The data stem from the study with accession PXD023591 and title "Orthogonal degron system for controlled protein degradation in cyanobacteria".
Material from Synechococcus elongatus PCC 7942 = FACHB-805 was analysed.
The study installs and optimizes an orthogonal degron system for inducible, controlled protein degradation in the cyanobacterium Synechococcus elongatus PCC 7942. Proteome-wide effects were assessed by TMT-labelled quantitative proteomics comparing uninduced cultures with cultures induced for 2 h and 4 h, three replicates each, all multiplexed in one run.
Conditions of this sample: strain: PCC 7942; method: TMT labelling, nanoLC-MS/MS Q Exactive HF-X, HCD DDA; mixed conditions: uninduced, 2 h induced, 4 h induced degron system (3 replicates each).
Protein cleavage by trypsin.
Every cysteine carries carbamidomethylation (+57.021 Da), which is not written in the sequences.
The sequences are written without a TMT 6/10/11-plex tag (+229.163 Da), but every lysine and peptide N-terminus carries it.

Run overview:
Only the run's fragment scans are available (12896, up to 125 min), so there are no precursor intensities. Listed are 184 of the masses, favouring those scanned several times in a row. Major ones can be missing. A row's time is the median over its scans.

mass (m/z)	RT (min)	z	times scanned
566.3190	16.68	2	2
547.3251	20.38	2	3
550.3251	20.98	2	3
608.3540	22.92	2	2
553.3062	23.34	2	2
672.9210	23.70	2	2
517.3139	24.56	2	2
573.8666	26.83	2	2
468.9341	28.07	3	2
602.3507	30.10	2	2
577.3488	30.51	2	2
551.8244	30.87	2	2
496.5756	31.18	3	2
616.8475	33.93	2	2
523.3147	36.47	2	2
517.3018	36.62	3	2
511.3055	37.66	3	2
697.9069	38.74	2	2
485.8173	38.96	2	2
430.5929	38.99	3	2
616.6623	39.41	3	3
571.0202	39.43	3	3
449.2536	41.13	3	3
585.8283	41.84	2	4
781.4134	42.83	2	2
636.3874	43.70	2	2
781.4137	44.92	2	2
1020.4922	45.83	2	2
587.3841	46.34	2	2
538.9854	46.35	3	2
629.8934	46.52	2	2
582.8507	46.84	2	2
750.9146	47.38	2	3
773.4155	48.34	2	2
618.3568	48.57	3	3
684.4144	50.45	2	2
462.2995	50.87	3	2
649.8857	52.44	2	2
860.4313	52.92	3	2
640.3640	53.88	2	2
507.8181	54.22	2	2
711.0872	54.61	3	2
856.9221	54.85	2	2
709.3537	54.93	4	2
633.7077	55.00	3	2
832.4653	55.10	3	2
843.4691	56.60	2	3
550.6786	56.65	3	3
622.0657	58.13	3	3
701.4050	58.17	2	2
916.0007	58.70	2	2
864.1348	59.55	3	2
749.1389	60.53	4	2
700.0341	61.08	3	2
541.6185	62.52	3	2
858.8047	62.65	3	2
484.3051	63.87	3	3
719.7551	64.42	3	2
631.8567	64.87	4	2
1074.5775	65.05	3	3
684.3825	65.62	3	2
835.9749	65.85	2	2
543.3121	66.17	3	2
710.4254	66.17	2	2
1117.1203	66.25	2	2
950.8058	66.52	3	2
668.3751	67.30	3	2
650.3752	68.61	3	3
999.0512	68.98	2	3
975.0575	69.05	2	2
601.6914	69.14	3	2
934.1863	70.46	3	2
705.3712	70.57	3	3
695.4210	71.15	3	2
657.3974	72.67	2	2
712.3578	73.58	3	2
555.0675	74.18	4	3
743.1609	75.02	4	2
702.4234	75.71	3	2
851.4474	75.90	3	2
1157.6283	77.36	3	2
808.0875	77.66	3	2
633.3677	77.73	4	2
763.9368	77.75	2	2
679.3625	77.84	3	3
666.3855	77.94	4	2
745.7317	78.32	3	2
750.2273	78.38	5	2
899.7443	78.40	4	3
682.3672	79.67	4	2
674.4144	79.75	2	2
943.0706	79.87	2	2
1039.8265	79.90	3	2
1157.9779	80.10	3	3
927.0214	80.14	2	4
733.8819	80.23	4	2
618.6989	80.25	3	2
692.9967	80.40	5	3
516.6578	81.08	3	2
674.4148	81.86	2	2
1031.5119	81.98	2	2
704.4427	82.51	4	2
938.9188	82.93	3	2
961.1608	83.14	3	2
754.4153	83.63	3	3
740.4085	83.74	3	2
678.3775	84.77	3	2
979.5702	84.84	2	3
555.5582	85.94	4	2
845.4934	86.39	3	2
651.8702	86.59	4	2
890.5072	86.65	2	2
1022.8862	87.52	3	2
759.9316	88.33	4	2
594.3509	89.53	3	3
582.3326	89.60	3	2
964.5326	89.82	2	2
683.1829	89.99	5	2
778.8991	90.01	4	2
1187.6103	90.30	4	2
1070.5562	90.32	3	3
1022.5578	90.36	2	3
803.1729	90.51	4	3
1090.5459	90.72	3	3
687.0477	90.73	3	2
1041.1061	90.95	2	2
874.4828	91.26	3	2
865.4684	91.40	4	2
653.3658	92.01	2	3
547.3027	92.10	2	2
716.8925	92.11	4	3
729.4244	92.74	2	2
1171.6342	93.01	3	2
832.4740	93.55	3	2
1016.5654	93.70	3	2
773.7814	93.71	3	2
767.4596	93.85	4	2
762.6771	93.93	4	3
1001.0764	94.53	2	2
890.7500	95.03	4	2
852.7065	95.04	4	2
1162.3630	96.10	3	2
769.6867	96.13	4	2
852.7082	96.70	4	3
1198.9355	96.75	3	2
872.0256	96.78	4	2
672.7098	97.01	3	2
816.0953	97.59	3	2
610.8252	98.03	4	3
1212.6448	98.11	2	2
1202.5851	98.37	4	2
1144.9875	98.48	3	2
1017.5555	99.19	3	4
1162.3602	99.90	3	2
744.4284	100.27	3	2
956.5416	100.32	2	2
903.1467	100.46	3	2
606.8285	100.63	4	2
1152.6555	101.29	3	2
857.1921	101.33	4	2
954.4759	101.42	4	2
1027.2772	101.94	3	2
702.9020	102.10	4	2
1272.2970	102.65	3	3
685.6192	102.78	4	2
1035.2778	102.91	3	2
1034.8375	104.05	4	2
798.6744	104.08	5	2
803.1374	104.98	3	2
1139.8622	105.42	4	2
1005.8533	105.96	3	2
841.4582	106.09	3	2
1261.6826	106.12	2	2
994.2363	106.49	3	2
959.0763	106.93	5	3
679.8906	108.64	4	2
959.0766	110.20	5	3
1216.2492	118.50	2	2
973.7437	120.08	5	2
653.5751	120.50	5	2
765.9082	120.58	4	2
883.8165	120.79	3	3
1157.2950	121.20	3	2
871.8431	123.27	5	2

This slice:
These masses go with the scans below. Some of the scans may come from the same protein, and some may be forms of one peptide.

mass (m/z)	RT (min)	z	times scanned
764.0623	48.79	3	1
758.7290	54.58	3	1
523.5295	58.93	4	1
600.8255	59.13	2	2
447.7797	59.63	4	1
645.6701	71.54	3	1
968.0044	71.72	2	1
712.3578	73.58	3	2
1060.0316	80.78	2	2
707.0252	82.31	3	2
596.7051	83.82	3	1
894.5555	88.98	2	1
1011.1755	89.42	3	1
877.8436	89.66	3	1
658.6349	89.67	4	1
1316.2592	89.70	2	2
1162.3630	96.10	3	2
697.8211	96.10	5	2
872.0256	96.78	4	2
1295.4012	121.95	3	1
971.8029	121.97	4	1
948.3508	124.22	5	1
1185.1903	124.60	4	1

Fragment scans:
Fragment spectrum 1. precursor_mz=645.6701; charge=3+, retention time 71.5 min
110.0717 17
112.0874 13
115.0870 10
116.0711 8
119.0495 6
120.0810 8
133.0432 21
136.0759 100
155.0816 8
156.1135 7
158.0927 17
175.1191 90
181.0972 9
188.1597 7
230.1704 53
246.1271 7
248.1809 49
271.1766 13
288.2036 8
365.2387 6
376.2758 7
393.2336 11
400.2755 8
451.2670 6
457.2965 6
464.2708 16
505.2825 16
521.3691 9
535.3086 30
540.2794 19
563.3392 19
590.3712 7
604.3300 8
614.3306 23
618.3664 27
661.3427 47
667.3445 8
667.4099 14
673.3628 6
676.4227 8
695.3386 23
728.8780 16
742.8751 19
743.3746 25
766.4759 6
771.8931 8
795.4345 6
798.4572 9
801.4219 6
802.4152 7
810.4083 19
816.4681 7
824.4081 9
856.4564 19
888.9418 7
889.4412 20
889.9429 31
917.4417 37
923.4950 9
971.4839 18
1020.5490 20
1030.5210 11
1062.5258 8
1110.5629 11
Sequence: YAACIRDLEYYLR
Posterior probability: 99%
From: Allophycocyanin beta chain (apcB, P06113)
Ion assignments: y1 at 175.1191 | y2 at 288.2036 | y3 at 451.2670 | y4 at 614.3306 | y5 at 743.3746 | y6 at 856.4564 | y7 at 971.4839 | y12^2 at 771.8931 | b1 at 393.2336 | b2 at 464.2708 | b3 at 535.3086 | b4 at 695.3386 | b7^2 at 540.2794 | b9^2 at 661.3427 | b10^2 at 742.8751 | b11^2 at 824.4081 | y1-NH3 at 158.0927 | y2-NH3 at 271.1766 | y8-NH3 at 1110.5629 | b7-NH3 at 1062.5258 | a1 at 365.2387 | a4 at 667.3445 | imm R-NH3 at 112.0874 | imm C(cam) at 133.0432 | imm Y at 136.0759 | whole tag at 230.1704

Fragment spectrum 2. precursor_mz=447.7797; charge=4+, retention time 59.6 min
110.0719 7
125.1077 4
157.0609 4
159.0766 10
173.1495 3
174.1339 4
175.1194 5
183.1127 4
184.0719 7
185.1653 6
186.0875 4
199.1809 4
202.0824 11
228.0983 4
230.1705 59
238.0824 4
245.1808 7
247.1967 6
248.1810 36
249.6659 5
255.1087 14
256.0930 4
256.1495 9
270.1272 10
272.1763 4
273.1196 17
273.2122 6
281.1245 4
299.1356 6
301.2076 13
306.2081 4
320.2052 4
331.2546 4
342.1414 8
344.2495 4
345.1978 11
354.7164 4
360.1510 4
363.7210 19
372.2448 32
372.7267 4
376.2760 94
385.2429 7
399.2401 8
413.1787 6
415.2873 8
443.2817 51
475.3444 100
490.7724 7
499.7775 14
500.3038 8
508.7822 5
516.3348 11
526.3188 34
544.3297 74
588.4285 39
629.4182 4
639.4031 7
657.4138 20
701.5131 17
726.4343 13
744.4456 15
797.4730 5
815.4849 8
Sequence: AAATISANSALIVK
Posterior probability: 99%
From: Allophycocyanin beta chain (apcB, P06113)
Ion assignments: y1 at 376.2760 | y2 at 475.3444 | y3 at 588.4285 | y4 at 701.5131 | b1 at 301.2076 | b2 at 372.2448 | b3 at 443.2817 | b4 at 544.3297 | b5 at 657.4138 | b6 at 744.4456 | b7 at 815.4849 | b4-H2O at 526.3188 | b5-H2O at 639.4031 | b6-H2O at 726.4343 | b7-H2O at 797.4730 | a1 at 273.2122 | a2 at 344.2495 | a3 at 415.2873 | a4 at 516.3348 | a5 at 629.4182 | internal-SA at 159.0766 | internal-NS-H2O at 184.0719 | internal-AN at 186.0875 | internal-NS at 202.0824 | internal-SAN-H2O at 255.1087 | internal-SAN at 273.1196 | internal-SANS at 360.1510 | internal-SALI at 385.2429 | whole tag at 230.1705

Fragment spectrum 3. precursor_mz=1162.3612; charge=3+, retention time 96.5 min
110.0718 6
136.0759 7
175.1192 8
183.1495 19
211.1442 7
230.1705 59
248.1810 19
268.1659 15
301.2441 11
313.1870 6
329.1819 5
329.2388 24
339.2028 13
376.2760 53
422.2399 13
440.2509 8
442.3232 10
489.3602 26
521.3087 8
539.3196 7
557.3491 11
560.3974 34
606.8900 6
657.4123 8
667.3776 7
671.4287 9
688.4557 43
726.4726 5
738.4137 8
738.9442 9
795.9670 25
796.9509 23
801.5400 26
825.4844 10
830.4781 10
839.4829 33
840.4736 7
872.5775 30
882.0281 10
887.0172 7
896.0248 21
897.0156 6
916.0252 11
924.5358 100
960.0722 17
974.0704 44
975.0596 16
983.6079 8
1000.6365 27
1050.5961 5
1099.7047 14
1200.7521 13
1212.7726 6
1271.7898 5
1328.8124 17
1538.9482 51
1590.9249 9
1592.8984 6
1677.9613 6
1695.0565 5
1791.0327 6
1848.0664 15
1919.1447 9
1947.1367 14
Sequence: VLNGLKETYNSLGVPIGATVQAIQAIK
Posterior probability: 99%
From: Allophycocyanin beta chain (apcB, P06113)
Ion assignments: y1 at 376.2760 | y2 at 489.3602 | y3 at 560.3974 | y4 at 688.4557 | y5 at 801.5400 | y6 at 872.5775 | y7 at 1000.6365 | y8 at 1099.7047 | y9 at 1200.7521 | y10 at 1271.7898 | y11 at 1328.8124 | y13 at 1538.9482 | b1 at 329.2388 | b2 at 442.3232 | b5 at 726.4726 | b7 at 1212.7726 | b7^2 at 606.8900 | b8^2 at 657.4123 | b9^2 at 738.9442 | b10 at 1590.9249 | b10^2 at 795.9670 | b11 at 1677.9613 | b11^2 at 839.4829 | b12 at 1791.0327 | b12^2 at 896.0248 | b13 at 1848.0664 | b13^2 at 924.5358 | b14 at 1947.1367 | b14^2 at 974.0704 | y4-NH3 at 671.4287 | y7-NH3 at 983.6079 | b11-H2O^2 at 830.4781 | b12-H2O^2 at 887.0172 | b13-NH3^2 at 916.0252 | a1 at 301.2441 | a14 at 1919.1447 | internal-PI-CO at 183.1495 | internal-PI at 211.1442 | internal-PIG at 268.1659 | internal-QAI at 313.1870 | internal-TVQ at 329.1819 | internal-PIGA at 339.2028 | internal-PIGAT at 440.2509 | internal-PIGATV at 539.3196 | imm Y at 136.0759 | whole tag at 230.1705

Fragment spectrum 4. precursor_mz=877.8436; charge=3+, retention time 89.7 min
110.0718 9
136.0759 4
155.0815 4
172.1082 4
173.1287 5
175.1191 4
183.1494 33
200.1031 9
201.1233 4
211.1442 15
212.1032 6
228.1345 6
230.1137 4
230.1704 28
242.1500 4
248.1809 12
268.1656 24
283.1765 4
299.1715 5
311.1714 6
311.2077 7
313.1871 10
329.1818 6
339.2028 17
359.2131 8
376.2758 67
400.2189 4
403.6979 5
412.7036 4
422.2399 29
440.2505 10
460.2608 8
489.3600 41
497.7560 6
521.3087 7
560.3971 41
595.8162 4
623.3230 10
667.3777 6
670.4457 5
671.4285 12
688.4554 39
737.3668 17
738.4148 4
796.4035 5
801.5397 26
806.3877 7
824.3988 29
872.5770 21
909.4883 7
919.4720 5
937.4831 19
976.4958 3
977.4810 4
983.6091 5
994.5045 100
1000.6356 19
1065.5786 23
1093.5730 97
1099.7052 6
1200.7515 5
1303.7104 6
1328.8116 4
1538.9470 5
Against scan 3, the neutral mass is about 853.55 Da lighter. Shared peaks include scan 3's y4, y5, y6, y7, y8, y9, y11 and y13. Moved by the same mass: that scan's b7 to 359.2131 (b1 here), b10 to 737.3668 (b4 here), b11 to 824.3988 (b5 here), b12 to 937.4831 (b6 here), b13 to 994.5045 (b7 here).
Sequence: ETYNSLGVPIGATVQAIQAIK
Posterior probability: 99%
From: Allophycocyanin beta chain (apcB, P06113)
Ion assignments: y1 at 376.2758 | y2 at 489.3600 | y3 at 560.3971 | y4 at 688.4554 | y5 at 801.5397 | y6 at 872.5770 | y7 at 1000.6356 | y8 at 1099.7052 | y9 at 1200.7515 | y11 at 1328.8116 | y13 at 1538.9470 | b1 at 359.2131 | b2 at 460.2608 | b3 at 623.3230 | b4 at 737.3668 | b5 at 824.3988 | b6 at 937.4831 | b7 at 994.5045 | b8 at 1093.5730 | b10 at 1303.7104 | y4-H2O at 670.4457 | y4-NH3 at 671.4285 | y7-NH3 at 983.6091 | b5-H2O at 806.3877 | b6-H2O at 919.4720 | b7-H2O at 976.4958 | b7-NH3 at 977.4810 | a5 at 796.4035 | a6 at 909.4883 | a8 at 1065.5786 | internal-QA-CO at 172.1082 | internal-SL-CO at 173.1287 | internal-PI-CO at 183.1494 | internal-QA at 200.1031 | internal-SL at 201.1233 | internal-PI at 211.1442 | internal-GAT-H2O at 212.1032 | internal-VQ at 228.1345 | internal-GAT at 230.1137 | internal-IQ at 242.1500 | internal-PIG at 268.1656 | internal-VQA at 299.1715 | internal-TVQ-H2O at 311.1714 | internal-QAI at 313.1871 | internal-TVQ at 329.1818 | internal-PIGA at 339.2028 | internal-ATVQ at 400.2189 | internal-PIGAT at 440.2505 | imm Y at 136.0759 | whole tag at 230.1704

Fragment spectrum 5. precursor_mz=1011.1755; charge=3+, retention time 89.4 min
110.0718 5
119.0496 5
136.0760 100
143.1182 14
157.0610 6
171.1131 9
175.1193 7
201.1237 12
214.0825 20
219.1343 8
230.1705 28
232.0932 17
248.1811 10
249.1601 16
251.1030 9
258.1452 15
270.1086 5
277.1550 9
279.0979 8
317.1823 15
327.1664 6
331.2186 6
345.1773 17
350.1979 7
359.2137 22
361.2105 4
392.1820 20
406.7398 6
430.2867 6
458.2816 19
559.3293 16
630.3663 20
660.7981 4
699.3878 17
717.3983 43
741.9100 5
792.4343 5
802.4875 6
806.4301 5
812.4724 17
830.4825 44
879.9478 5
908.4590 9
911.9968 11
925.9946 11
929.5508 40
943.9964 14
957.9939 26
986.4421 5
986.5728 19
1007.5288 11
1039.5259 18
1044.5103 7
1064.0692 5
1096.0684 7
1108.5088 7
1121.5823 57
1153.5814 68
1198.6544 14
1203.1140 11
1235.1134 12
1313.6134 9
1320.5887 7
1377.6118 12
Sequence: EVTASLVGPDAGREM(+15.99)GVYLDYISSGLS
Posterior probability: 99%
From: Allophycocyanin beta chain (apcB, P06113)
Ion assignments: y2 at 219.1343 | b1 at 359.2137 | b2 at 458.2816 | b3 at 559.3293 | b4 at 630.3663 | b5 at 717.3983 | b6 at 830.4825 | b7 at 929.5508 | b8 at 986.5728 | b10 at 1198.6544 | b13^2 at 741.9100 | b14^2 at 806.4301 | b15^2 at 879.9478 | b16^2 at 908.4590 | b17^2 at 957.9939 | b18^2 at 1039.5259 | b19^2 at 1096.0684 | b20^2 at 1153.5814 | b21^2 at 1235.1134 | y2-H2O at 201.1237 | y3-H2O at 258.1452 | y4-H2O at 345.1773 | b5-H2O at 699.3878 | b6-H2O at 812.4724 | a1 at 331.2186 | a2 at 430.2867 | a6 at 802.4875 | internal-GL-CO at 143.1182 | internal-GL at 171.1131 | internal-SSG-H2O at 214.0825 | internal-SSG at 232.0932 | internal-YL-CO at 249.1601 | internal-DY-CO at 251.1030 | internal-GPD at 270.1086 | internal-YL at 277.1550 | internal-DY at 279.0979 | internal-YLD at 392.1820 | imm Y at 136.0760 | whole tag at 230.1705

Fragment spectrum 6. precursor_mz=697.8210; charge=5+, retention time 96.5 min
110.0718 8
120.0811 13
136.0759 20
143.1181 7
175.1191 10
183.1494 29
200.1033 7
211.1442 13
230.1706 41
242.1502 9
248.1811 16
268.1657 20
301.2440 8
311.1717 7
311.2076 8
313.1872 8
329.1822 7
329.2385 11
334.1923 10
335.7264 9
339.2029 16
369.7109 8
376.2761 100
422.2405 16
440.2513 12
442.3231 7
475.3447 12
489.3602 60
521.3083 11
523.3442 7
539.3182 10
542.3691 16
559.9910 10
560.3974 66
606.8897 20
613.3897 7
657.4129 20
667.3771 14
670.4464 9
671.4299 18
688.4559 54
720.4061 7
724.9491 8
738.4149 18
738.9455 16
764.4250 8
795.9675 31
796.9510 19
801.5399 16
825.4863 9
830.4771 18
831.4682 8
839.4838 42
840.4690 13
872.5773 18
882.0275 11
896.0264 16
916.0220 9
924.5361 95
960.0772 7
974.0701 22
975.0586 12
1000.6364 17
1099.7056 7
The same neutral mass as scan 3, at another charge and at about the same time. Shared peaks include scan 3's y1, y2, y3, y4, y5, y6, y7 and y8.
Sequence: VLNGLKETYNSLGVPIGATVQAIQAIK
Posterior probability: 99%
From: Allophycocyanin beta chain (apcB, P06113)
Ion assignments: y1 at 376.2761 | y2 at 489.3602 | y3 at 560.3974 | y4 at 688.4559 | y5 at 801.5399 | y6 at 872.5773 | y7 at 1000.6364 | y8 at 1099.7056 | b1 at 329.2385 | b2 at 442.3231 | b4 at 613.3897 | b6^2 at 542.3691 | b7^2 at 606.8897 | b8^2 at 657.4129 | b9^2 at 738.9455 | b10^2 at 795.9675 | b11^2 at 839.4838 | b12^2 at 896.0264 | b13^2 at 924.5361 | b14^2 at 974.0701 | y4-H2O at 670.4464 | y4-NH3 at 671.4299 | b11-H2O^2 at 830.4771 | b13-NH3^2 at 916.0220 | a1 at 301.2440 | internal-PI-CO at 183.1494 | internal-QA at 200.1033 | internal-PI at 211.1442 | internal-IQ at 242.1502 | internal-PIG at 268.1657 | internal-TVQ-H2O at 311.1717 | internal-QAI at 313.1872 | internal-TVQ at 329.1822 | internal-PIGA at 339.2029 | internal-PIGAT at 440.2513 | internal-PIGATV at 539.3182 | imm Y at 136.0759 | whole tag at 230.1706

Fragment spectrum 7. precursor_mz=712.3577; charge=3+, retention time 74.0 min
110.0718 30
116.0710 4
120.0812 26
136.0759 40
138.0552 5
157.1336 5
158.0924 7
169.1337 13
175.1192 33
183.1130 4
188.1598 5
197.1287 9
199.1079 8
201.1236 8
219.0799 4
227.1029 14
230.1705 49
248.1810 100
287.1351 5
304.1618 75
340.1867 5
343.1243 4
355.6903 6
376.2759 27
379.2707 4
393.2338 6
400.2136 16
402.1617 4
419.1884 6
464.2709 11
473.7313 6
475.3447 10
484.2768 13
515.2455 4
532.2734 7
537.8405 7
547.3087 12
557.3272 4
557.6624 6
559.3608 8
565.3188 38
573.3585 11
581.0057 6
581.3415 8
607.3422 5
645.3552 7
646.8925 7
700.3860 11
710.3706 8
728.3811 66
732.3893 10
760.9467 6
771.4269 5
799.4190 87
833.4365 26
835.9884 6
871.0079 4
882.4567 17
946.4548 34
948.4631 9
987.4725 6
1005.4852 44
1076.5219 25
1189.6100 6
Sequence: YATYAM(+15.99)LAGDTSILDER
Posterior probability: 99%
From: Allophycocyanin beta chain (apcB, P06113)
Ion assignments: y1 at 175.1192 | y2 at 304.1618 | y3 at 419.1884 | y4 at 532.2734 | y5 at 645.3552 | y6 at 732.3893 | y7 at 833.4365 | y8 at 948.4631 | y9 at 1005.4852 | y10 at 1076.5219 | y11 at 1189.6100 | b1 at 393.2338 | b2 at 464.2709 | b3 at 565.3188 | b4 at 728.3811 | b5 at 799.4190 | b6 at 946.4548 | y1-NH3 at 158.0924 | y2-NH3 at 287.1351 | y3-NH3 at 402.1617 | y4-NH3 at 515.2455 | y9-H2O at 987.4725 | b3-H2O at 547.3087 | b4-H2O at 710.3706 | b6-CH4SO at 882.4567 | a4 at 700.3860 | a5 at 771.4269 | internal-SI-H2O at 183.1130 | internal-SI at 201.1236 | internal-AM(+15.99) at 219.0799 | imm Y at 136.0759 | whole tag at 230.1705

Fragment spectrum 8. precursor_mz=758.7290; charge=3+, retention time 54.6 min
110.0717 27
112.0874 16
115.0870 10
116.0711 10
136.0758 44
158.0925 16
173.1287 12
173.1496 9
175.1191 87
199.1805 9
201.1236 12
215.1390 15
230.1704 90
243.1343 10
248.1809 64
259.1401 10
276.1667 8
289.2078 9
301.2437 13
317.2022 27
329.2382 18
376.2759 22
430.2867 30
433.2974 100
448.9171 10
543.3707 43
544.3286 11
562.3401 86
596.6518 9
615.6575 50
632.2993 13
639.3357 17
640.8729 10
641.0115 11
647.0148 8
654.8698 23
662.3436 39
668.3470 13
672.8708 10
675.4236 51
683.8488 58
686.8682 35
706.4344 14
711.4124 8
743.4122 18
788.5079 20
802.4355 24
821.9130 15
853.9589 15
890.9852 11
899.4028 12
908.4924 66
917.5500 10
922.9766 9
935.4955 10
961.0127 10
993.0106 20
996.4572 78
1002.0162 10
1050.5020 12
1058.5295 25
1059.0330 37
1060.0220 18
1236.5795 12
Sequence: SLLYSDITRPGGNMYTTR
Posterior probability: 99%
From: Allophycocyanin beta chain (apcB, P06113)
Ion assignments: y1 at 175.1191 | y2 at 276.1667 | y8 at 899.4028 | y9 at 996.4572 | y12^2 at 683.8488 | b1 at 317.2022 | b2 at 430.2867 | b3 at 543.3707 | b4 at 706.4344 | b6 at 908.4924 | b13^2 at 802.4355 | y1-NH3 at 158.0925 | y2-NH3 at 259.1401 | y11-NH3 at 1236.5795 | a1 at 289.2078 | imm R-NH3 at 112.0874 | imm Y at 136.0758 | whole tag at 230.1704

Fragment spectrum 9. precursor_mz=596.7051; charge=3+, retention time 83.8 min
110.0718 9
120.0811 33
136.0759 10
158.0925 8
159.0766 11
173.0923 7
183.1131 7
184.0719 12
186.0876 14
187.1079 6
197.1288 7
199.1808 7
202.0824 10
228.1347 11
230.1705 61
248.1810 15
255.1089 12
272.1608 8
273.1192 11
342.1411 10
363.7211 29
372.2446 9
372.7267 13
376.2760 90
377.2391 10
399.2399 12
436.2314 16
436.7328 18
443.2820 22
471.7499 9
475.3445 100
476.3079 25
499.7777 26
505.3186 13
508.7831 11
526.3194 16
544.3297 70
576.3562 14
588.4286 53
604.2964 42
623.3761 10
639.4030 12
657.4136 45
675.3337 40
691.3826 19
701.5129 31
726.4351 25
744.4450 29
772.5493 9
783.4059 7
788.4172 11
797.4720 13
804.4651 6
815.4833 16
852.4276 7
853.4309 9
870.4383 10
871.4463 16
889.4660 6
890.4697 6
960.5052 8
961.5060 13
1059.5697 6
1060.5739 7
The same neutral mass as scan 2, at another charge, but 24 min later. Recurring here: scan 2's b4, b5, b6, b7, y1, y2, y3 and y4.
Sequence: AAATISANSALIVK
Posterior probability: 99%
From: Allophycocyanin beta chain (apcB, P06113)
Ion assignments: y1 at 376.2760 | y2 at 475.3445 | y3 at 588.4286 | y4 at 701.5129 | y5 at 772.5493 | b2 at 372.2446 | b3 at 443.2820 | b4 at 544.3297 | b5 at 657.4136 | b6 at 744.4450 | b7 at 815.4833 | b4-H2O at 526.3194 | b5-H2O at 639.4030 | b6-H2O at 726.4351 | b7-H2O at 797.4720 | internal-AN-CO at 158.0925 | internal-SA at 159.0766 | internal-AT at 173.0923 | internal-NS-H2O at 184.0719 | internal-AN at 186.0876 | internal-NS at 202.0824 | internal-SAN-H2O at 255.1089 | internal-ISA at 272.1608 | internal-SAN at 273.1192 | whole tag at 230.1705

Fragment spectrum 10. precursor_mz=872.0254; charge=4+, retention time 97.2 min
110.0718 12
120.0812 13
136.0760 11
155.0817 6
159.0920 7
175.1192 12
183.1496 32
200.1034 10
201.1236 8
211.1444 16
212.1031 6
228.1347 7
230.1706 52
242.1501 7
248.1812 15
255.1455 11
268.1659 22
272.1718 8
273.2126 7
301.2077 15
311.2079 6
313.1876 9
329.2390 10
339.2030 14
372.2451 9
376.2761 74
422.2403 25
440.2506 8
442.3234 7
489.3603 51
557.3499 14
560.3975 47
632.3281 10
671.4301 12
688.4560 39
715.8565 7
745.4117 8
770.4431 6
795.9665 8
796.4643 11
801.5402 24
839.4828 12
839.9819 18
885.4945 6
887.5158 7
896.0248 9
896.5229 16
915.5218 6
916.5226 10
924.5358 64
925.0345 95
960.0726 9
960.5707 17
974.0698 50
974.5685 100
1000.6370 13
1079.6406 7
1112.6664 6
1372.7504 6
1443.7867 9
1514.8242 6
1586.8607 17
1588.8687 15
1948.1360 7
Same neutral mass as scan 6, in a different charge state. Shared peaks include that scan's b13^2, b14^2, y1, y2, y3, y4, y5 and y7.
Sequence: VLNGLKETYNSLGVPIGATVQAIQAIK
Posterior probability: 99%
From: Allophycocyanin beta chain (apcB, P06113)
Ion assignments: y1 at 376.2761 | y2 at 489.3603 | y3 at 560.3975 | y4 at 688.4560 | y5 at 801.5402 | y7 at 1000.6370 | b1 at 329.2390 | b2 at 442.3234 | b10^2 at 795.9665 | b11^2 at 839.4828 | b12^2 at 896.0248 | b13^2 at 924.5358 | b14^2 at 974.0698 | y4-NH3 at 671.4301 | b12-NH3^2 at 887.5158 | b13-H2O^2 at 915.5218 | internal-IGA at 242.1501 | internal-PIG at 268.1659 | internal-QAI at 313.1876 | internal-PIGA at 339.2030 | internal-PIGAT at 440.2506 | imm Y at 136.0760 | whole tag at 230.1706 | b10^2 M+1 at 796.4643 | b11^2 M+1 at 839.9819 | b12^2 M+1 at 896.5229 | b13^2 M+1 at 925.0345 | b14^2 M+1 at 974.5685

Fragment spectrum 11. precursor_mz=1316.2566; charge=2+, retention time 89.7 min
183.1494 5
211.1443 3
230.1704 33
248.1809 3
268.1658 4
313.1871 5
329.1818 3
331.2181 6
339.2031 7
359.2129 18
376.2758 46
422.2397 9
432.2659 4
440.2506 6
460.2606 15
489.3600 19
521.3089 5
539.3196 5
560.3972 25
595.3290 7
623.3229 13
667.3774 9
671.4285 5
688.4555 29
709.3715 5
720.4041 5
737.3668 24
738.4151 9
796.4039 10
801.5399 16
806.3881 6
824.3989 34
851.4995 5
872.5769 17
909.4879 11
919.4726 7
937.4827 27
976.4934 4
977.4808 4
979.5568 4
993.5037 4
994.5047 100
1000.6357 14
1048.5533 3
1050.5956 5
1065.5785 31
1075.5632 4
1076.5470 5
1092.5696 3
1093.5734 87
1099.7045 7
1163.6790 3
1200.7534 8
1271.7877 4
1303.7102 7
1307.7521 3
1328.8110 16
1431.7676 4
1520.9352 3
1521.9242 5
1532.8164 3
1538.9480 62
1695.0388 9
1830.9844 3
The same neutral mass as scan 4, at another charge and at about the same time. The peaks in common include that scan's y4, y5, y6, y7, y8, y9, y11 and y13.
Sequence: ETYNSLGVPIGATVQAIQAIK
Posterior probability: 99%
From: Allophycocyanin beta chain (apcB, P06113)
Ion assignments: y1 at 376.2758 | y2 at 489.3600 | y3 at 560.3972 | y4 at 688.4555 | y5 at 801.5399 | y6 at 872.5769 | y7 at 1000.6357 | y8 at 1099.7045 | y9 at 1200.7534 | y10 at 1271.7877 | y11 at 1328.8110 | y13 at 1538.9480 | y15 at 1695.0388 | b1 at 359.2129 | b2 at 460.2606 | b3 at 623.3229 | b4 at 737.3668 | b5 at 824.3989 | b6 at 937.4827 | b7 at 994.5047 | b8 at 1093.5734 | b10 at 1303.7102 | b12 at 1431.7676 | b13 at 1532.8164 | b16 at 1830.9844 | y4-NH3 at 671.4285 | y13-H2O at 1520.9352 | y13-NH3 at 1521.9242 | b5-H2O at 806.3881 | b6-H2O at 919.4726 | b7-H2O at 976.4934 | b7-NH3 at 977.4808 | b8-H2O at 1075.5632 | b8-NH3 at 1076.5470 | a1 at 331.2181 | a2 at 432.2659 | a3 at 595.3290 | a4 at 709.3715 | a5 at 796.4039 | a6 at 909.4879 | a8 at 1065.5785 | precursor-NH3^2 at 1307.7521 | internal-PI-CO at 183.1494 | internal-PI at 211.1443 | internal-PIG at 268.1658 | internal-QAI at 313.1871 | internal-TVQ at 329.1818 | internal-PIGA at 339.2031 | internal-PIGAT at 440.2506 | internal-PIGATV at 539.3196 | whole tag at 230.1704

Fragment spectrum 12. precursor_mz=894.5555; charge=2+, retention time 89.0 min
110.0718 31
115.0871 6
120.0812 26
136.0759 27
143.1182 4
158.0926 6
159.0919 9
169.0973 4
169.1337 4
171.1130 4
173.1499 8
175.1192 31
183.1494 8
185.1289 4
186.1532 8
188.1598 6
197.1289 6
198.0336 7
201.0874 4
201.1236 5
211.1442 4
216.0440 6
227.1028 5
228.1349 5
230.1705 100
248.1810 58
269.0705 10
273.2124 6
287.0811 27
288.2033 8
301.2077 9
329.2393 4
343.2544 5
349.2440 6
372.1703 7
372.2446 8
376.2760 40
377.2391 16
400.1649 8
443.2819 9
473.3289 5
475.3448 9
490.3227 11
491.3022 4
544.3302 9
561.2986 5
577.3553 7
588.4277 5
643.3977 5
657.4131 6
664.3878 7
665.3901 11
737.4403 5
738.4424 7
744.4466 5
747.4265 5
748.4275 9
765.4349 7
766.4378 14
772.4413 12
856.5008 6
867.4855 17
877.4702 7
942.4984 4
Same neutral mass as scan 9, in a different charge state, but 5 min later. Shared peaks include that scan's b2, b3, b4, b5, b6, y1, y2 and y3.
Sequence: AAATISANSALIVK
Posterior probability: 90%
From: Allophycocyanin beta chain (apcB, P06113)
Ion assignments: y1 at 376.2760 | y2 at 475.3448 | y3 at 588.4277 | b1 at 301.2077 | b2 at 372.2446 | b3 at 443.2819 | b4 at 544.3302 | b5 at 657.4131 | b6 at 744.4466 | a1 at 273.2124 | whole tag at 230.1705

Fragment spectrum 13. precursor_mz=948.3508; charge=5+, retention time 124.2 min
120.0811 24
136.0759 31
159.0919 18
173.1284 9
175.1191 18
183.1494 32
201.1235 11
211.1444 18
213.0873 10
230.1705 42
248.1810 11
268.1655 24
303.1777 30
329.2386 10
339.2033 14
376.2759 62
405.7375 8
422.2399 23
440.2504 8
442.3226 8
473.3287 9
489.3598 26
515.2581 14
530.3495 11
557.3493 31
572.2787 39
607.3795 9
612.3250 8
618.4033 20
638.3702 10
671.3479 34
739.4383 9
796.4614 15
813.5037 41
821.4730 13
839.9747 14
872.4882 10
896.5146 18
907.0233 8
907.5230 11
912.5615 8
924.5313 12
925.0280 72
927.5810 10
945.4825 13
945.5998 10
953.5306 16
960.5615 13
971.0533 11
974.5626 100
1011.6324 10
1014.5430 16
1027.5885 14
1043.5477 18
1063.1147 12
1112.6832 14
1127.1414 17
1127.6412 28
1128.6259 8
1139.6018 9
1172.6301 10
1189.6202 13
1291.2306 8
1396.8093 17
Against scan 10, this peptide measures about 1252.65 Da heavier. Shared peaks include scan 10's b1, b2 and b13^2.
Sequence: VLNGLKETYNSLGVPIGATVQAIQAIKEVTASLVGPDAGR
Posterior probability: 90%
From: Allophycocyanin beta chain (apcB, P06113)
Ion assignments: y1 at 175.1191 | y3 at 303.1777 | y5 at 515.2581 | y6 at 572.2787 | y7 at 671.3479 | y11 at 1043.5477 | y16^2 at 907.0233 | y17^2 at 971.0533 | y18^2 at 1027.5885 | y19^2 at 1063.1147 | y20^2 at 1127.1414 | y24^2 at 1291.2306 | b1 at 329.2386 | b2 at 442.3226 | b13^2 at 924.5313 | internal-PIG at 268.1655 | internal-PIGA at 339.2033 | internal-PIGAT at 440.2504 | imm Y at 136.0759 | whole tag at 230.1705 | y16^2 M+1 at 907.5230 | y20^2 M+1 at 1127.6412

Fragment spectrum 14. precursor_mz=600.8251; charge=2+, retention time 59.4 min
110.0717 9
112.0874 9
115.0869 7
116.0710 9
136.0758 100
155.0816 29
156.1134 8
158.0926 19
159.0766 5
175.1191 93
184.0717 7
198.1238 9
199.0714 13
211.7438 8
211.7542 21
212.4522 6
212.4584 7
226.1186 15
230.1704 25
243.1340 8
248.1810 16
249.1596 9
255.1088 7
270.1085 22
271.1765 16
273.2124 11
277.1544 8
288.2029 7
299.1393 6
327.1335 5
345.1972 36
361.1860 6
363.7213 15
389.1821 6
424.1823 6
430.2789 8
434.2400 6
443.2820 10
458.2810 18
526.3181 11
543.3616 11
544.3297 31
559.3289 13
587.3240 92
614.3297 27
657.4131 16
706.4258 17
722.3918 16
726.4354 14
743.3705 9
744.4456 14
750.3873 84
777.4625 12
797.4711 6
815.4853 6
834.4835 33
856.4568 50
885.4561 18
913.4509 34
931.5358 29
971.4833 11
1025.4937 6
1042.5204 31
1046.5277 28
Against scan 1, the neutral mass is about 734.35 Da lighter. Recurring here: that scan's y1, y2, y4, y5 and y6.
Sequence: DLEYYLR
Posterior probability: 99%
From: Allophycocyanin beta chain (apcB, P06113)
Ion assignments: y1 at 175.1191 | y2 at 288.2029 | y4 at 614.3297 | y5 at 743.3705 | y6 at 856.4568 | b1 at 345.1972 | b2 at 458.2810 | b3 at 587.3240 | b4 at 750.3873 | b5 at 913.4509 | y1-NH3 at 158.0926 | y2-NH3 at 271.1765 | y3-NH3 at 434.2400 | a3 at 559.3289 | a4 at 722.3918 | a5 at 885.4561 | internal-LE at 243.1340 | internal-YL-CO at 249.1596 | internal-YL at 277.1544 | internal-YY-CO at 299.1393 | internal-YY at 327.1335 | imm R-NH3 at 112.0874 | imm Y at 136.0758 | whole tag at 230.1704

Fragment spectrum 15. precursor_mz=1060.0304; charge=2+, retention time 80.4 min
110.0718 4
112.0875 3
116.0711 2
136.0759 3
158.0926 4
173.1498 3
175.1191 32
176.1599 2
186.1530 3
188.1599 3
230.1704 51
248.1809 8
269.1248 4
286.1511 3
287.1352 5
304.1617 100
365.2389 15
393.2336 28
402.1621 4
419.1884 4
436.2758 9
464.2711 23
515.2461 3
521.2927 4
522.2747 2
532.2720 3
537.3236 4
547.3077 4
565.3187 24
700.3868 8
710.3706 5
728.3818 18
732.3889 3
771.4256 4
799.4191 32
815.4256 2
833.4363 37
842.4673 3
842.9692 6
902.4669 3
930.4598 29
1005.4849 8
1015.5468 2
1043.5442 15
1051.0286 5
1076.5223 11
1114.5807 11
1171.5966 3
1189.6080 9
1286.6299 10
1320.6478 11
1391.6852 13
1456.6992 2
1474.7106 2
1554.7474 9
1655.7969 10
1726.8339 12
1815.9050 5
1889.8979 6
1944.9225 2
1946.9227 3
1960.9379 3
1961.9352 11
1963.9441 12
Compared with scan 7, the neutral mass is about 16.01 Da lighter. Recurring here: scan 7's y2, y3, y4, y6, y7, y9, y10 and y11. Moved by the same mass: scan 7's b6 to 930.4598.
Sequence: YATYAMLAGDTSILDER
Posterior probability: 99%
From: Allophycocyanin beta chain (apcB, P06113)
Ion assignments: y1 at 175.1191 | y2 at 304.1617 | y3 at 419.1884 | y4 at 532.2720 | y6 at 732.3889 | y7 at 833.4363 | y9 at 1005.4849 | y10 at 1076.5223 | y11 at 1189.6080 | y12 at 1320.6478 | y13 at 1391.6852 | y14 at 1554.7474 | y15 at 1655.7969 | y16 at 1726.8339 | b1 at 393.2336 | b2 at 464.2711 | b3 at 565.3187 | b4 at 728.3818 | b5 at 799.4191 | b6 at 930.4598 | b7 at 1043.5442 | b8 at 1114.5807 | b9 at 1171.5966 | b10 at 1286.6299 | b12 at 1474.7106 | b15 at 1815.9050 | y1-NH3 at 158.0926 | y2-H2O at 286.1511 | y2-NH3 at 287.1352 | y3-NH3 at 402.1621 | y4-NH3 at 515.2461 | y7-H2O at 815.4256 | b3-H2O at 547.3077 | b4-H2O at 710.3706 | b12-H2O at 1456.6992 | a1 at 365.2389 | a2 at 436.2758 | a3 at 537.3236 | a4 at 700.3868 | a5 at 771.4256 | a6 at 902.4669 | a7 at 1015.5468 | precursor-H2O^2 at 1051.0286 | imm R-NH3 at 112.0875 | imm Y at 136.0759 | whole tag at 230.1704

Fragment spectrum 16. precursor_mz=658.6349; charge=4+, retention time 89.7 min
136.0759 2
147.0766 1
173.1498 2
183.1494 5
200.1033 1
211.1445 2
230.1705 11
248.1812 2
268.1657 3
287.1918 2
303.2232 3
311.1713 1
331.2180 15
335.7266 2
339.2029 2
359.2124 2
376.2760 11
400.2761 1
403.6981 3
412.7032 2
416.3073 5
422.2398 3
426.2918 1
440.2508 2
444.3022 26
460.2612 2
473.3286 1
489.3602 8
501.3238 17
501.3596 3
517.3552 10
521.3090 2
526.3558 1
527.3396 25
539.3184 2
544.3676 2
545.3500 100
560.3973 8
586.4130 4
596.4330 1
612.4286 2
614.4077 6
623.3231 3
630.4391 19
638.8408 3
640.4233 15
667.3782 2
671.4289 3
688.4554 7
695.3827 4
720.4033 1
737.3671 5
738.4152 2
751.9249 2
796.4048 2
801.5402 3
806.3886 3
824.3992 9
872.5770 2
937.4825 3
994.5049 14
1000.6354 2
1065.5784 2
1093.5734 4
The same neutral mass as scan 4, in a different charge state and at about the same time. Recurring here: scan 4's b8, y1, y2, y3, y4, y5, y6 and y7.
Sequence: ETYNSLGVPIGATVQAIQAIK
Posterior probability: 99%
From: Allophycocyanin beta chain (apcB, P06113)
Ion assignments: y1 at 376.2760 | y2 at 489.3602 | y3 at 560.3973 | y4 at 688.4554 | y5 at 801.5402 | y6 at 872.5770 | y7 at 1000.6354 | b1 at 359.2124 | b2 at 460.2612 | b3 at 623.3231 | b4 at 737.3671 | b5 at 824.3992 | b6 at 937.4825 | b7 at 994.5049 | b8 at 1093.5734 | y4-NH3 at 671.4289 | b5-H2O at 806.3886 | a1 at 331.2180 | a5 at 796.4048 | a8 at 1065.5784 | internal-PIG at 268.1657 | internal-PIGA at 339.2029 | internal-PIGAT at 440.2508 | internal-PIGATV at 539.3184 | imm Y at 136.0759 | whole tag at 230.1705

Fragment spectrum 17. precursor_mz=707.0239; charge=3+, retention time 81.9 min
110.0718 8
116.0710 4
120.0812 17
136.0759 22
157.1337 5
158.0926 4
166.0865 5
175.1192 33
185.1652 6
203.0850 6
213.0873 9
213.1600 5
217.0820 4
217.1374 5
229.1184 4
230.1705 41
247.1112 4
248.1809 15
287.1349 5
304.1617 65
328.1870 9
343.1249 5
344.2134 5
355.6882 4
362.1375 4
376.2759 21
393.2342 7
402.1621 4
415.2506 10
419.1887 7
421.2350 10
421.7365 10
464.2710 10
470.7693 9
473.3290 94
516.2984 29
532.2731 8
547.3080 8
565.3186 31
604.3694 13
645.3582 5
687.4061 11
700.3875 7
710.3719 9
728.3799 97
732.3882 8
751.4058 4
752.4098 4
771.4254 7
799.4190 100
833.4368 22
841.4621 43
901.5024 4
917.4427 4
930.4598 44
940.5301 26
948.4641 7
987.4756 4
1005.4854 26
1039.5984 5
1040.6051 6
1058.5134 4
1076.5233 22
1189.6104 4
The same neutral mass as scan 15, in a different charge state, but 2 min later. The peaks in common include that scan's y2, y3, y4, y6, y7, y9, y10 and y11.
Sequence: YATYAMLAGDTSILDER
Posterior probability: 99%
From: Allophycocyanin beta chain (apcB, P06113)
Ion assignments: y1 at 175.1192 | y2 at 304.1617 | y3 at 419.1887 | y4 at 532.2731 | y5 at 645.3582 | y6 at 732.3882 | y7 at 833.4368 | y8 at 948.4641 | y9 at 1005.4854 | y10 at 1076.5233 | y11 at 1189.6104 | b1 at 393.2342 | b2 at 464.2710 | b3 at 565.3186 | b4 at 728.3799 | b5 at 799.4190 | b6 at 930.4598 | y1-NH3 at 158.0926 | y2-NH3 at 287.1349 | y3-NH3 at 402.1621 | y9-H2O at 987.4756 | y10-H2O at 1058.5134 | b3-H2O at 547.3080 | b4-H2O at 710.3719 | a4 at 700.3875 | a5 at 771.4254 | internal-AM at 203.0850 | internal-DT at 217.0820 | internal-LD at 229.1184 | imm Y at 136.0759 | whole tag at 230.1705
Likely interfering peptide: NATPDLVVLDVM(+15.99)MPK, charge 3, m/z 706.40; its peaks: y1 at 376.2759 | b2 at 415.2506 | y2 at 473.3290 | b3 at 516.2984 | y3 at 604.3694 | y4 at 751.4058 | b6 at 841.4621 | b7 at 940.5301 | b8 at 1039.5984

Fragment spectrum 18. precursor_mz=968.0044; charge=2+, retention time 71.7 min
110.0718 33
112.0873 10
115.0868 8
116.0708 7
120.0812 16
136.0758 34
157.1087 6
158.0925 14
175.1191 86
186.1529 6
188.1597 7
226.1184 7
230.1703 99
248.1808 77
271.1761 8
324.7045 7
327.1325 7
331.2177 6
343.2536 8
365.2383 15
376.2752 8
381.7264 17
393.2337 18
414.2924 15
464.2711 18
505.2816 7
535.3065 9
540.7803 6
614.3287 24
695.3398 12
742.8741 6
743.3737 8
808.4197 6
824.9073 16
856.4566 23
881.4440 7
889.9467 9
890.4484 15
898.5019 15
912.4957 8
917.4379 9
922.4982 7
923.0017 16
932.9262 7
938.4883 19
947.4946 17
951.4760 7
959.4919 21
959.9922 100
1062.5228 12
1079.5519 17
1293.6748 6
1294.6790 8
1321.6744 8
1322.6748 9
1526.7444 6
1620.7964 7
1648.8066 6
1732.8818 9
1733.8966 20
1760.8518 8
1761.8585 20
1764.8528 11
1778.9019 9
The same neutral mass as scan 1, in a different charge state and at about the same time. Recurring here: that scan's b2, b3, b4, b10^2, y1, y4, y5 and y6.
Sequence: YAACIRDLEYYLR
Posterior probability: 99%
From: Allophycocyanin beta chain (apcB, P06113)
Ion assignments: y1 at 175.1191 | y4 at 614.3287 | y5 at 743.3737 | y6 at 856.4566 | b1 at 393.2337 | b2 at 464.2711 | b3 at 535.3065 | b4 at 695.3398 | b5 at 808.4197 | b7 at 1079.5519 | b9 at 1321.6744 | b10^2 at 742.8741 | y1-H2O at 157.1087 | y1-NH3 at 158.0925 | y2-NH3 at 271.1761 | b6-NH3 at 947.4946 | b7-NH3 at 1062.5228 | a1 at 365.2383 | a9 at 1293.6748 | precursor-NH3^2 at 959.4919 | imm R-NH3 at 112.0873 | imm Y at 136.0758 | whole tag at 230.1703 | a9 M+1 at 1294.6790 | b9 M+1 at 1322.6748

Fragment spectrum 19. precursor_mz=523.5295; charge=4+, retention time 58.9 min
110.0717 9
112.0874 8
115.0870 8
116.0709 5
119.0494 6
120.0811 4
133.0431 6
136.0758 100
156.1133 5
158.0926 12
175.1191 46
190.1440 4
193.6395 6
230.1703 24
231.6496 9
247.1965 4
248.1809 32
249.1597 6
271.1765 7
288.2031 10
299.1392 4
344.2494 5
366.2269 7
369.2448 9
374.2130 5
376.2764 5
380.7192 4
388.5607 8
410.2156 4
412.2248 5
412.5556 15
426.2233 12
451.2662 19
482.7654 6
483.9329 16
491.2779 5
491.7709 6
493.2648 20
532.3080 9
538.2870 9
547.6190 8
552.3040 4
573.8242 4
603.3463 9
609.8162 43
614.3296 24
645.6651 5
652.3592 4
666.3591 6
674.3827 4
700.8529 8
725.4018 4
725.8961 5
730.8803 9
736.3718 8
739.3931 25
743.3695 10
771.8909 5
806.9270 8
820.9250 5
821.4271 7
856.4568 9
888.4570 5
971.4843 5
Against scan 18, this peptide measures about 156.09 Da heavier. Shared peaks include scan 18's y1, y4, y5 and y6. Moved by the same mass, divided by the ion's charge: scan 18's b10^2 to 820.9250 (b11^2 here).
Sequence: RYAACIRDLEYYLR
Posterior probability: 99%
From: Allophycocyanin beta chain (apcB, P06113)
Ion assignments: y1 at 175.1191 | y2 at 288.2031 | y3 at 451.2662 | y4 at 614.3296 | y5 at 743.3695 | y6 at 856.4568 | y7 at 971.4843 | y10^2 at 700.8529 | y11^2 at 736.3718 | y12^2 at 771.8909 | b1^2 at 193.6395 | b5^2 at 426.2233 | b6^2 at 482.7654 | b7^3 at 374.2130 | b8^3 at 412.5556 | b10^2 at 739.3931 | b10^3 at 493.2648 | b11^2 at 820.9250 | b11^3 at 547.6190 | y1-NH3 at 158.0926 | y2-NH3 at 271.1765 | b2-NH3 at 532.3080 | b3-NH3 at 603.3463 | b4-NH3 at 674.3827 | b7-NH3^2 at 552.3040 | b8-NH3^2 at 609.8162 | b9-NH3^2 at 666.3591 | b10-NH3^2 at 730.8803 | imm R-NH3 at 112.0874 | imm C(cam) at 133.0431 | imm Y at 136.0758 | whole tag at 230.1703 | b11^2 M+1 at 821.4271

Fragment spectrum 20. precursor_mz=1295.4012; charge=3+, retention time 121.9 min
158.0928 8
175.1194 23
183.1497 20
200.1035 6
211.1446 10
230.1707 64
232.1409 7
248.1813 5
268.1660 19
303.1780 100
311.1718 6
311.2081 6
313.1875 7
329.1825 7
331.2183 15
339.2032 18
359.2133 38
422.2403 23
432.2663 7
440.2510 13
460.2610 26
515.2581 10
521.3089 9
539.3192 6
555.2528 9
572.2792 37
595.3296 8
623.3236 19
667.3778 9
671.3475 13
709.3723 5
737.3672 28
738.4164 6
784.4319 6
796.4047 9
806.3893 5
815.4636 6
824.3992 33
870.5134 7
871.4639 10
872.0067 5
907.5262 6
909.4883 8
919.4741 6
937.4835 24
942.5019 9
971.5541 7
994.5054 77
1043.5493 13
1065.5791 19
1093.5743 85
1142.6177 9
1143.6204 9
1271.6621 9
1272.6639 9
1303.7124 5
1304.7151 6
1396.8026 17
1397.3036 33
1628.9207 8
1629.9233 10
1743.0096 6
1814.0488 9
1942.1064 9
Compared with scan 13, the neutral mass is about 853.54 Da lighter. The peaks in common include scan 13's y1, y3, y5, y6, y7 and y11.
Sequence: ETYNSLGVPIGATVQAIQAIKEVTASLVGPDAGR
Posterior probability: 90%
From: Allophycocyanin beta chain (apcB, P06113)
Ion assignments: y1 at 175.1194 | y2 at 232.1409 | y3 at 303.1780 | y5 at 515.2581 | y6 at 572.2792 | y7 at 671.3475 | y8 at 784.4319 | y9 at 871.4639 | y10 at 942.5019 | y11 at 1043.5493 | y12 at 1142.6177 | y13 at 1271.6621 | y14 at 1628.9207 | b1 at 359.2133 | b2 at 460.2610 | b3 at 623.3236 | b4 at 737.3672 | b5 at 824.3992 | b6 at 937.4835 | b7 at 994.5054 | b8 at 1093.5743 | b10 at 1303.7124 | y1-NH3 at 158.0928 | y6-NH3 at 555.2528 | b5-H2O at 806.3893 | b6-H2O at 919.4741 | a1 at 331.2183 | a2 at 432.2663 | a3 at 595.3296 | a4 at 709.3723 | a5 at 796.4047 | a6 at 909.4883 | a8 at 1065.5791 | internal-PI-CO at 183.1497 | internal-QA at 200.1035 | internal-PI at 211.1446 | internal-PIG at 268.1660 | internal-TVQ-H2O at 311.1718 | internal-QAI at 313.1875 | internal-TVQ at 329.1825 | internal-PIGA at 339.2032 | internal-PIGAT at 440.2510 | internal-PIGATV at 539.3192 | whole tag at 230.1707 | y12 M+1 at 1143.6204 | y13 M+1 at 1272.6639 | b10 M+1 at 1304.7151 | y14 M+1 at 1629.9233

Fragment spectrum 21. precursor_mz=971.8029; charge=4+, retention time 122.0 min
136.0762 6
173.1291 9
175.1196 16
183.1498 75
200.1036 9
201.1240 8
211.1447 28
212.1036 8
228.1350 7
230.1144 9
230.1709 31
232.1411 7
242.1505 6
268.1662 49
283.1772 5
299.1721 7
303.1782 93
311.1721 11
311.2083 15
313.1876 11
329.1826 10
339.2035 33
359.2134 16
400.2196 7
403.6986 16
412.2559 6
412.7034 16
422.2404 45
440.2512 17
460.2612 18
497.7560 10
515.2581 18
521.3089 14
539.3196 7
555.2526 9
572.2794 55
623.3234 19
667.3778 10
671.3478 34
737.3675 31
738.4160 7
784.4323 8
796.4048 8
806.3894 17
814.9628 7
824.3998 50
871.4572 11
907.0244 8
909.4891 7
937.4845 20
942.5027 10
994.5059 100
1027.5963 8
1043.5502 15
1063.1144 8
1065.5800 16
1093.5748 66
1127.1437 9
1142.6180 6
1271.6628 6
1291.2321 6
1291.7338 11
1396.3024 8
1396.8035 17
Same neutral mass as scan 20, at another charge and at about the same time. Shared peaks include that scan's y6, y7, y8, y9, y10, y11, y12 and y13.
Sequence: ETYNSLGVPIGATVQAIQAIKEVTASLVGPDAGR
Posterior probability: 90%
From: Allophycocyanin beta chain (apcB, P06113)
Ion assignments: y1 at 175.1196 | y2 at 232.1411 | y3 at 303.1782 | y5 at 515.2581 | y6 at 572.2794 | y7 at 671.3478 | y8 at 784.4323 | y9 at 871.4572 | y10 at 942.5027 | y11 at 1043.5502 | y12 at 1142.6180 | y13 at 1271.6628 | y14^2 at 814.9628 | y16^2 at 907.0244 | y18^2 at 1027.5963 | y19^2 at 1063.1144 | y20^2 at 1127.1437 | y24^2 at 1291.2321 | y26^2 at 1396.3024 | b1 at 359.2134 | b2 at 460.2612 | b3 at 623.3234 | b4 at 737.3675 | b5 at 824.3998 | b6 at 937.4845 | b7 at 994.5059 | b8 at 1093.5748 | y6-NH3 at 555.2526 | b5-H2O at 806.3894 | a5 at 796.4048 | a6 at 909.4891 | a8 at 1065.5800 | internal-SL-CO at 173.1291 | internal-PI-CO at 183.1498 | internal-QA at 200.1036 | internal-SL at 201.1240 | internal-PI at 211.1447 | internal-GAT-H2O at 212.1036 | internal-VQ at 228.1350 | internal-GAT at 230.1144 | internal-IQ at 242.1505 | internal-PIG at 268.1662 | internal-VQA at 299.1721 | internal-TVQ-H2O at 311.1721 | internal-QAI at 313.1876 | internal-TVQ at 329.1826 | internal-PIGA at 339.2035 | internal-ATVQ at 400.2196 | internal-VQAI at 412.2559 | internal-PIGAT at 440.2512 | internal-PIGATV at 539.3196 | imm Y at 136.0762 | whole tag at 230.1709 | y24^2 M+1 at 1291.7338 | y26^2 M+1 at 1396.8035

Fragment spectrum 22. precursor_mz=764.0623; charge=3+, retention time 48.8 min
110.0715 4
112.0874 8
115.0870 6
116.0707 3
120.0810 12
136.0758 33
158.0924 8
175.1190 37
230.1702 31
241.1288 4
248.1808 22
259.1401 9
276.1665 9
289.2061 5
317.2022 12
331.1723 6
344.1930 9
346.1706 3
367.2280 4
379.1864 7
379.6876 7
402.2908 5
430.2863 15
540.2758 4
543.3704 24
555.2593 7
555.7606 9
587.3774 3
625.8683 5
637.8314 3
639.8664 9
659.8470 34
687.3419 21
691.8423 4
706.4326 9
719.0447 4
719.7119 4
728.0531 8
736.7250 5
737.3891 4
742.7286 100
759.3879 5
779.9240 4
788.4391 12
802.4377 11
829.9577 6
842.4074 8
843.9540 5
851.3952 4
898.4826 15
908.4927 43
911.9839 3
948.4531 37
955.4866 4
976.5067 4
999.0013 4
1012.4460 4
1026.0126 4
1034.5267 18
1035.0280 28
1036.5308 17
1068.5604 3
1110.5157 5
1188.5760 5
Against scan 8, this peptide measures about 16.00 Da heavier. The peaks in common include that scan's b1, b2, b3, b4, b6, b13^2, y1 and y2. Moved by the same mass, divided by the ion's charge: that scan's y9 to 1012.4460, y12^2 to 691.8423.
Sequence: SLLYSDITRPGGNM(+15.99)YTTR
Posterior probability: 99%
From: Allophycocyanin beta chain (apcB, P06113)
Ion assignments: y1 at 175.1190 | y2 at 276.1665 | y4 at 540.2758 | y9 at 1012.4460 | y12^2 at 691.8423 | b1 at 317.2022 | b2 at 430.2863 | b3 at 543.3704 | b4 at 706.4326 | b6 at 908.4927 | b9^2 at 639.8664 | b13^2 at 802.4377 | y1-NH3 at 158.0924 | y2-NH3 at 259.1401 | y8-CH4SO at 851.3952 | y9-CH4SO at 948.4531 | y12-CH4SO^2 at 659.8470 | b16-H2O^2 at 999.0013 | a1 at 289.2061 | a2 at 402.2908 | precursor-CH4SO^3 at 742.7286 | imm R-NH3 at 112.0874 | imm Y at 136.0758 | whole tag at 230.1702

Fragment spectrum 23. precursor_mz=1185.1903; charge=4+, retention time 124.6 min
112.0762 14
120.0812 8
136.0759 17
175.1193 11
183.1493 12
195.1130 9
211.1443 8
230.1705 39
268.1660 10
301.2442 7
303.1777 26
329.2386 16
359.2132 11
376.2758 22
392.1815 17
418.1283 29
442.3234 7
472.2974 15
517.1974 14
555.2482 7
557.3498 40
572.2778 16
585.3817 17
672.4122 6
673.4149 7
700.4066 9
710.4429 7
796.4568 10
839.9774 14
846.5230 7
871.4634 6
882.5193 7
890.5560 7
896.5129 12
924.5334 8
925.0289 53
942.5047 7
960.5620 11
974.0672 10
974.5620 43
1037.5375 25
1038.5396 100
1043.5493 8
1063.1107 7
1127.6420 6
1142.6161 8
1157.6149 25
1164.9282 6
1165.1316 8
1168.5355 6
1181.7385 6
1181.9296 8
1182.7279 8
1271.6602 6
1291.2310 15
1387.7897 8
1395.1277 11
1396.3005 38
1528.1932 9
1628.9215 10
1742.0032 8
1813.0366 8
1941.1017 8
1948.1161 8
Same neutral mass as scan 13, in a different charge state and at about the same time. Shared peaks include that scan's b2, b13^2, y1, y3, y6, y11, y19^2 and y24^2.
Sequence: VLNGLKETYNSLGVPIGATVQAIQAIKEVTASLVGPDAGR
Posterior probability: 90%
From: Allophycocyanin beta chain (apcB, P06113)
Ion assignments: y1 at 175.1193 | y3 at 303.1777 | y6 at 572.2778 | y9 at 871.4634 | y10 at 942.5047 | y11 at 1043.5493 | y12 at 1142.6161 | y13 at 1271.6602 | y14 at 1628.9215 | y15 at 1742.0032 | y16 at 1813.0366 | y17 at 1941.1017 | y19^2 at 1063.1107 | y24^2 at 1291.2310 | y26^2 at 1396.3005 | b1 at 329.2386 | b2 at 442.3234 | b13^2 at 924.5334 | b14^2 at 974.0672 | y6-NH3 at 555.2482 | y26-NH3^2 at 1387.7897 | a1 at 301.2442 | internal-PIG at 268.1660 | imm Y at 136.0759 | whole tag at 230.1705

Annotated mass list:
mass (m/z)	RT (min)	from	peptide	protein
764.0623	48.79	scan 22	SLLYSDITRPGGNM(+15.99)YTTR	apcB
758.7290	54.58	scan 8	SLLYSDITRPGGNMYTTR	apcB
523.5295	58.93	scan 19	RYAACIRDLEYYLR	apcB
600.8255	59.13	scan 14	DLEYYLR	apcB
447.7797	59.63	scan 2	AAATISANSALIVK	apcB
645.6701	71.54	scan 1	YAACIRDLEYYLR	apcB
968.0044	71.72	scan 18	YAACIRDLEYYLR	apcB
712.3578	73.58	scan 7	YATYAM(+15.99)LAGDTSILDER	apcB
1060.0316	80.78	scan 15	YATYAMLAGDTSILDER	apcB
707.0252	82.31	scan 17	YATYAMLAGDTSILDER	apcB
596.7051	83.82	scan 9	AAATISANSALIVK	apcB
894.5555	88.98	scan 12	AAATISANSALIVK	apcB
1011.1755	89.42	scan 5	EVTASLVGPDAGREM(+15.99)GVYLDYISSGLS	apcB
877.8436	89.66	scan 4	ETYNSLGVPIGATVQAIQAIK	apcB
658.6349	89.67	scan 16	ETYNSLGVPIGATVQAIQAIK	apcB
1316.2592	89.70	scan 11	ETYNSLGVPIGATVQAIQAIK	apcB
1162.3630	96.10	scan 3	VLNGLKETYNSLGVPIGATVQAIQAIK	apcB
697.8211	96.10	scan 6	VLNGLKETYNSLGVPIGATVQAIQAIK	apcB
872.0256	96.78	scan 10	VLNGLKETYNSLGVPIGATVQAIQAIK	apcB
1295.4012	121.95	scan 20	ETYNSLGVPIGATVQAIQAIKEVTASLVGPDAGR	apcB
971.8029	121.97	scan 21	ETYNSLGVPIGATVQAIQAIKEVTASLVGPDAGR	apcB
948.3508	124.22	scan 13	VLNGLKETYNSLGVPIGATVQAIQAIKEVTASLVGPDAGR	apcB
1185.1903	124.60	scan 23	VLNGLKETYNSLGVPIGATVQAIQAIKEVTASLVGPDAGR	apcB

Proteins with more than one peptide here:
- Scans 1, 2, 3, 4, 5, 6, 7, 8, 9, 10, 11, 12, 13, 14, 15, 16, 17, 18, 19, 20, 21, 22 and 23: 11 peptides of Allophycocyanin beta chain (apcB, P06113). These scans cover residues 40-53 and 59-161 of its 161 residues.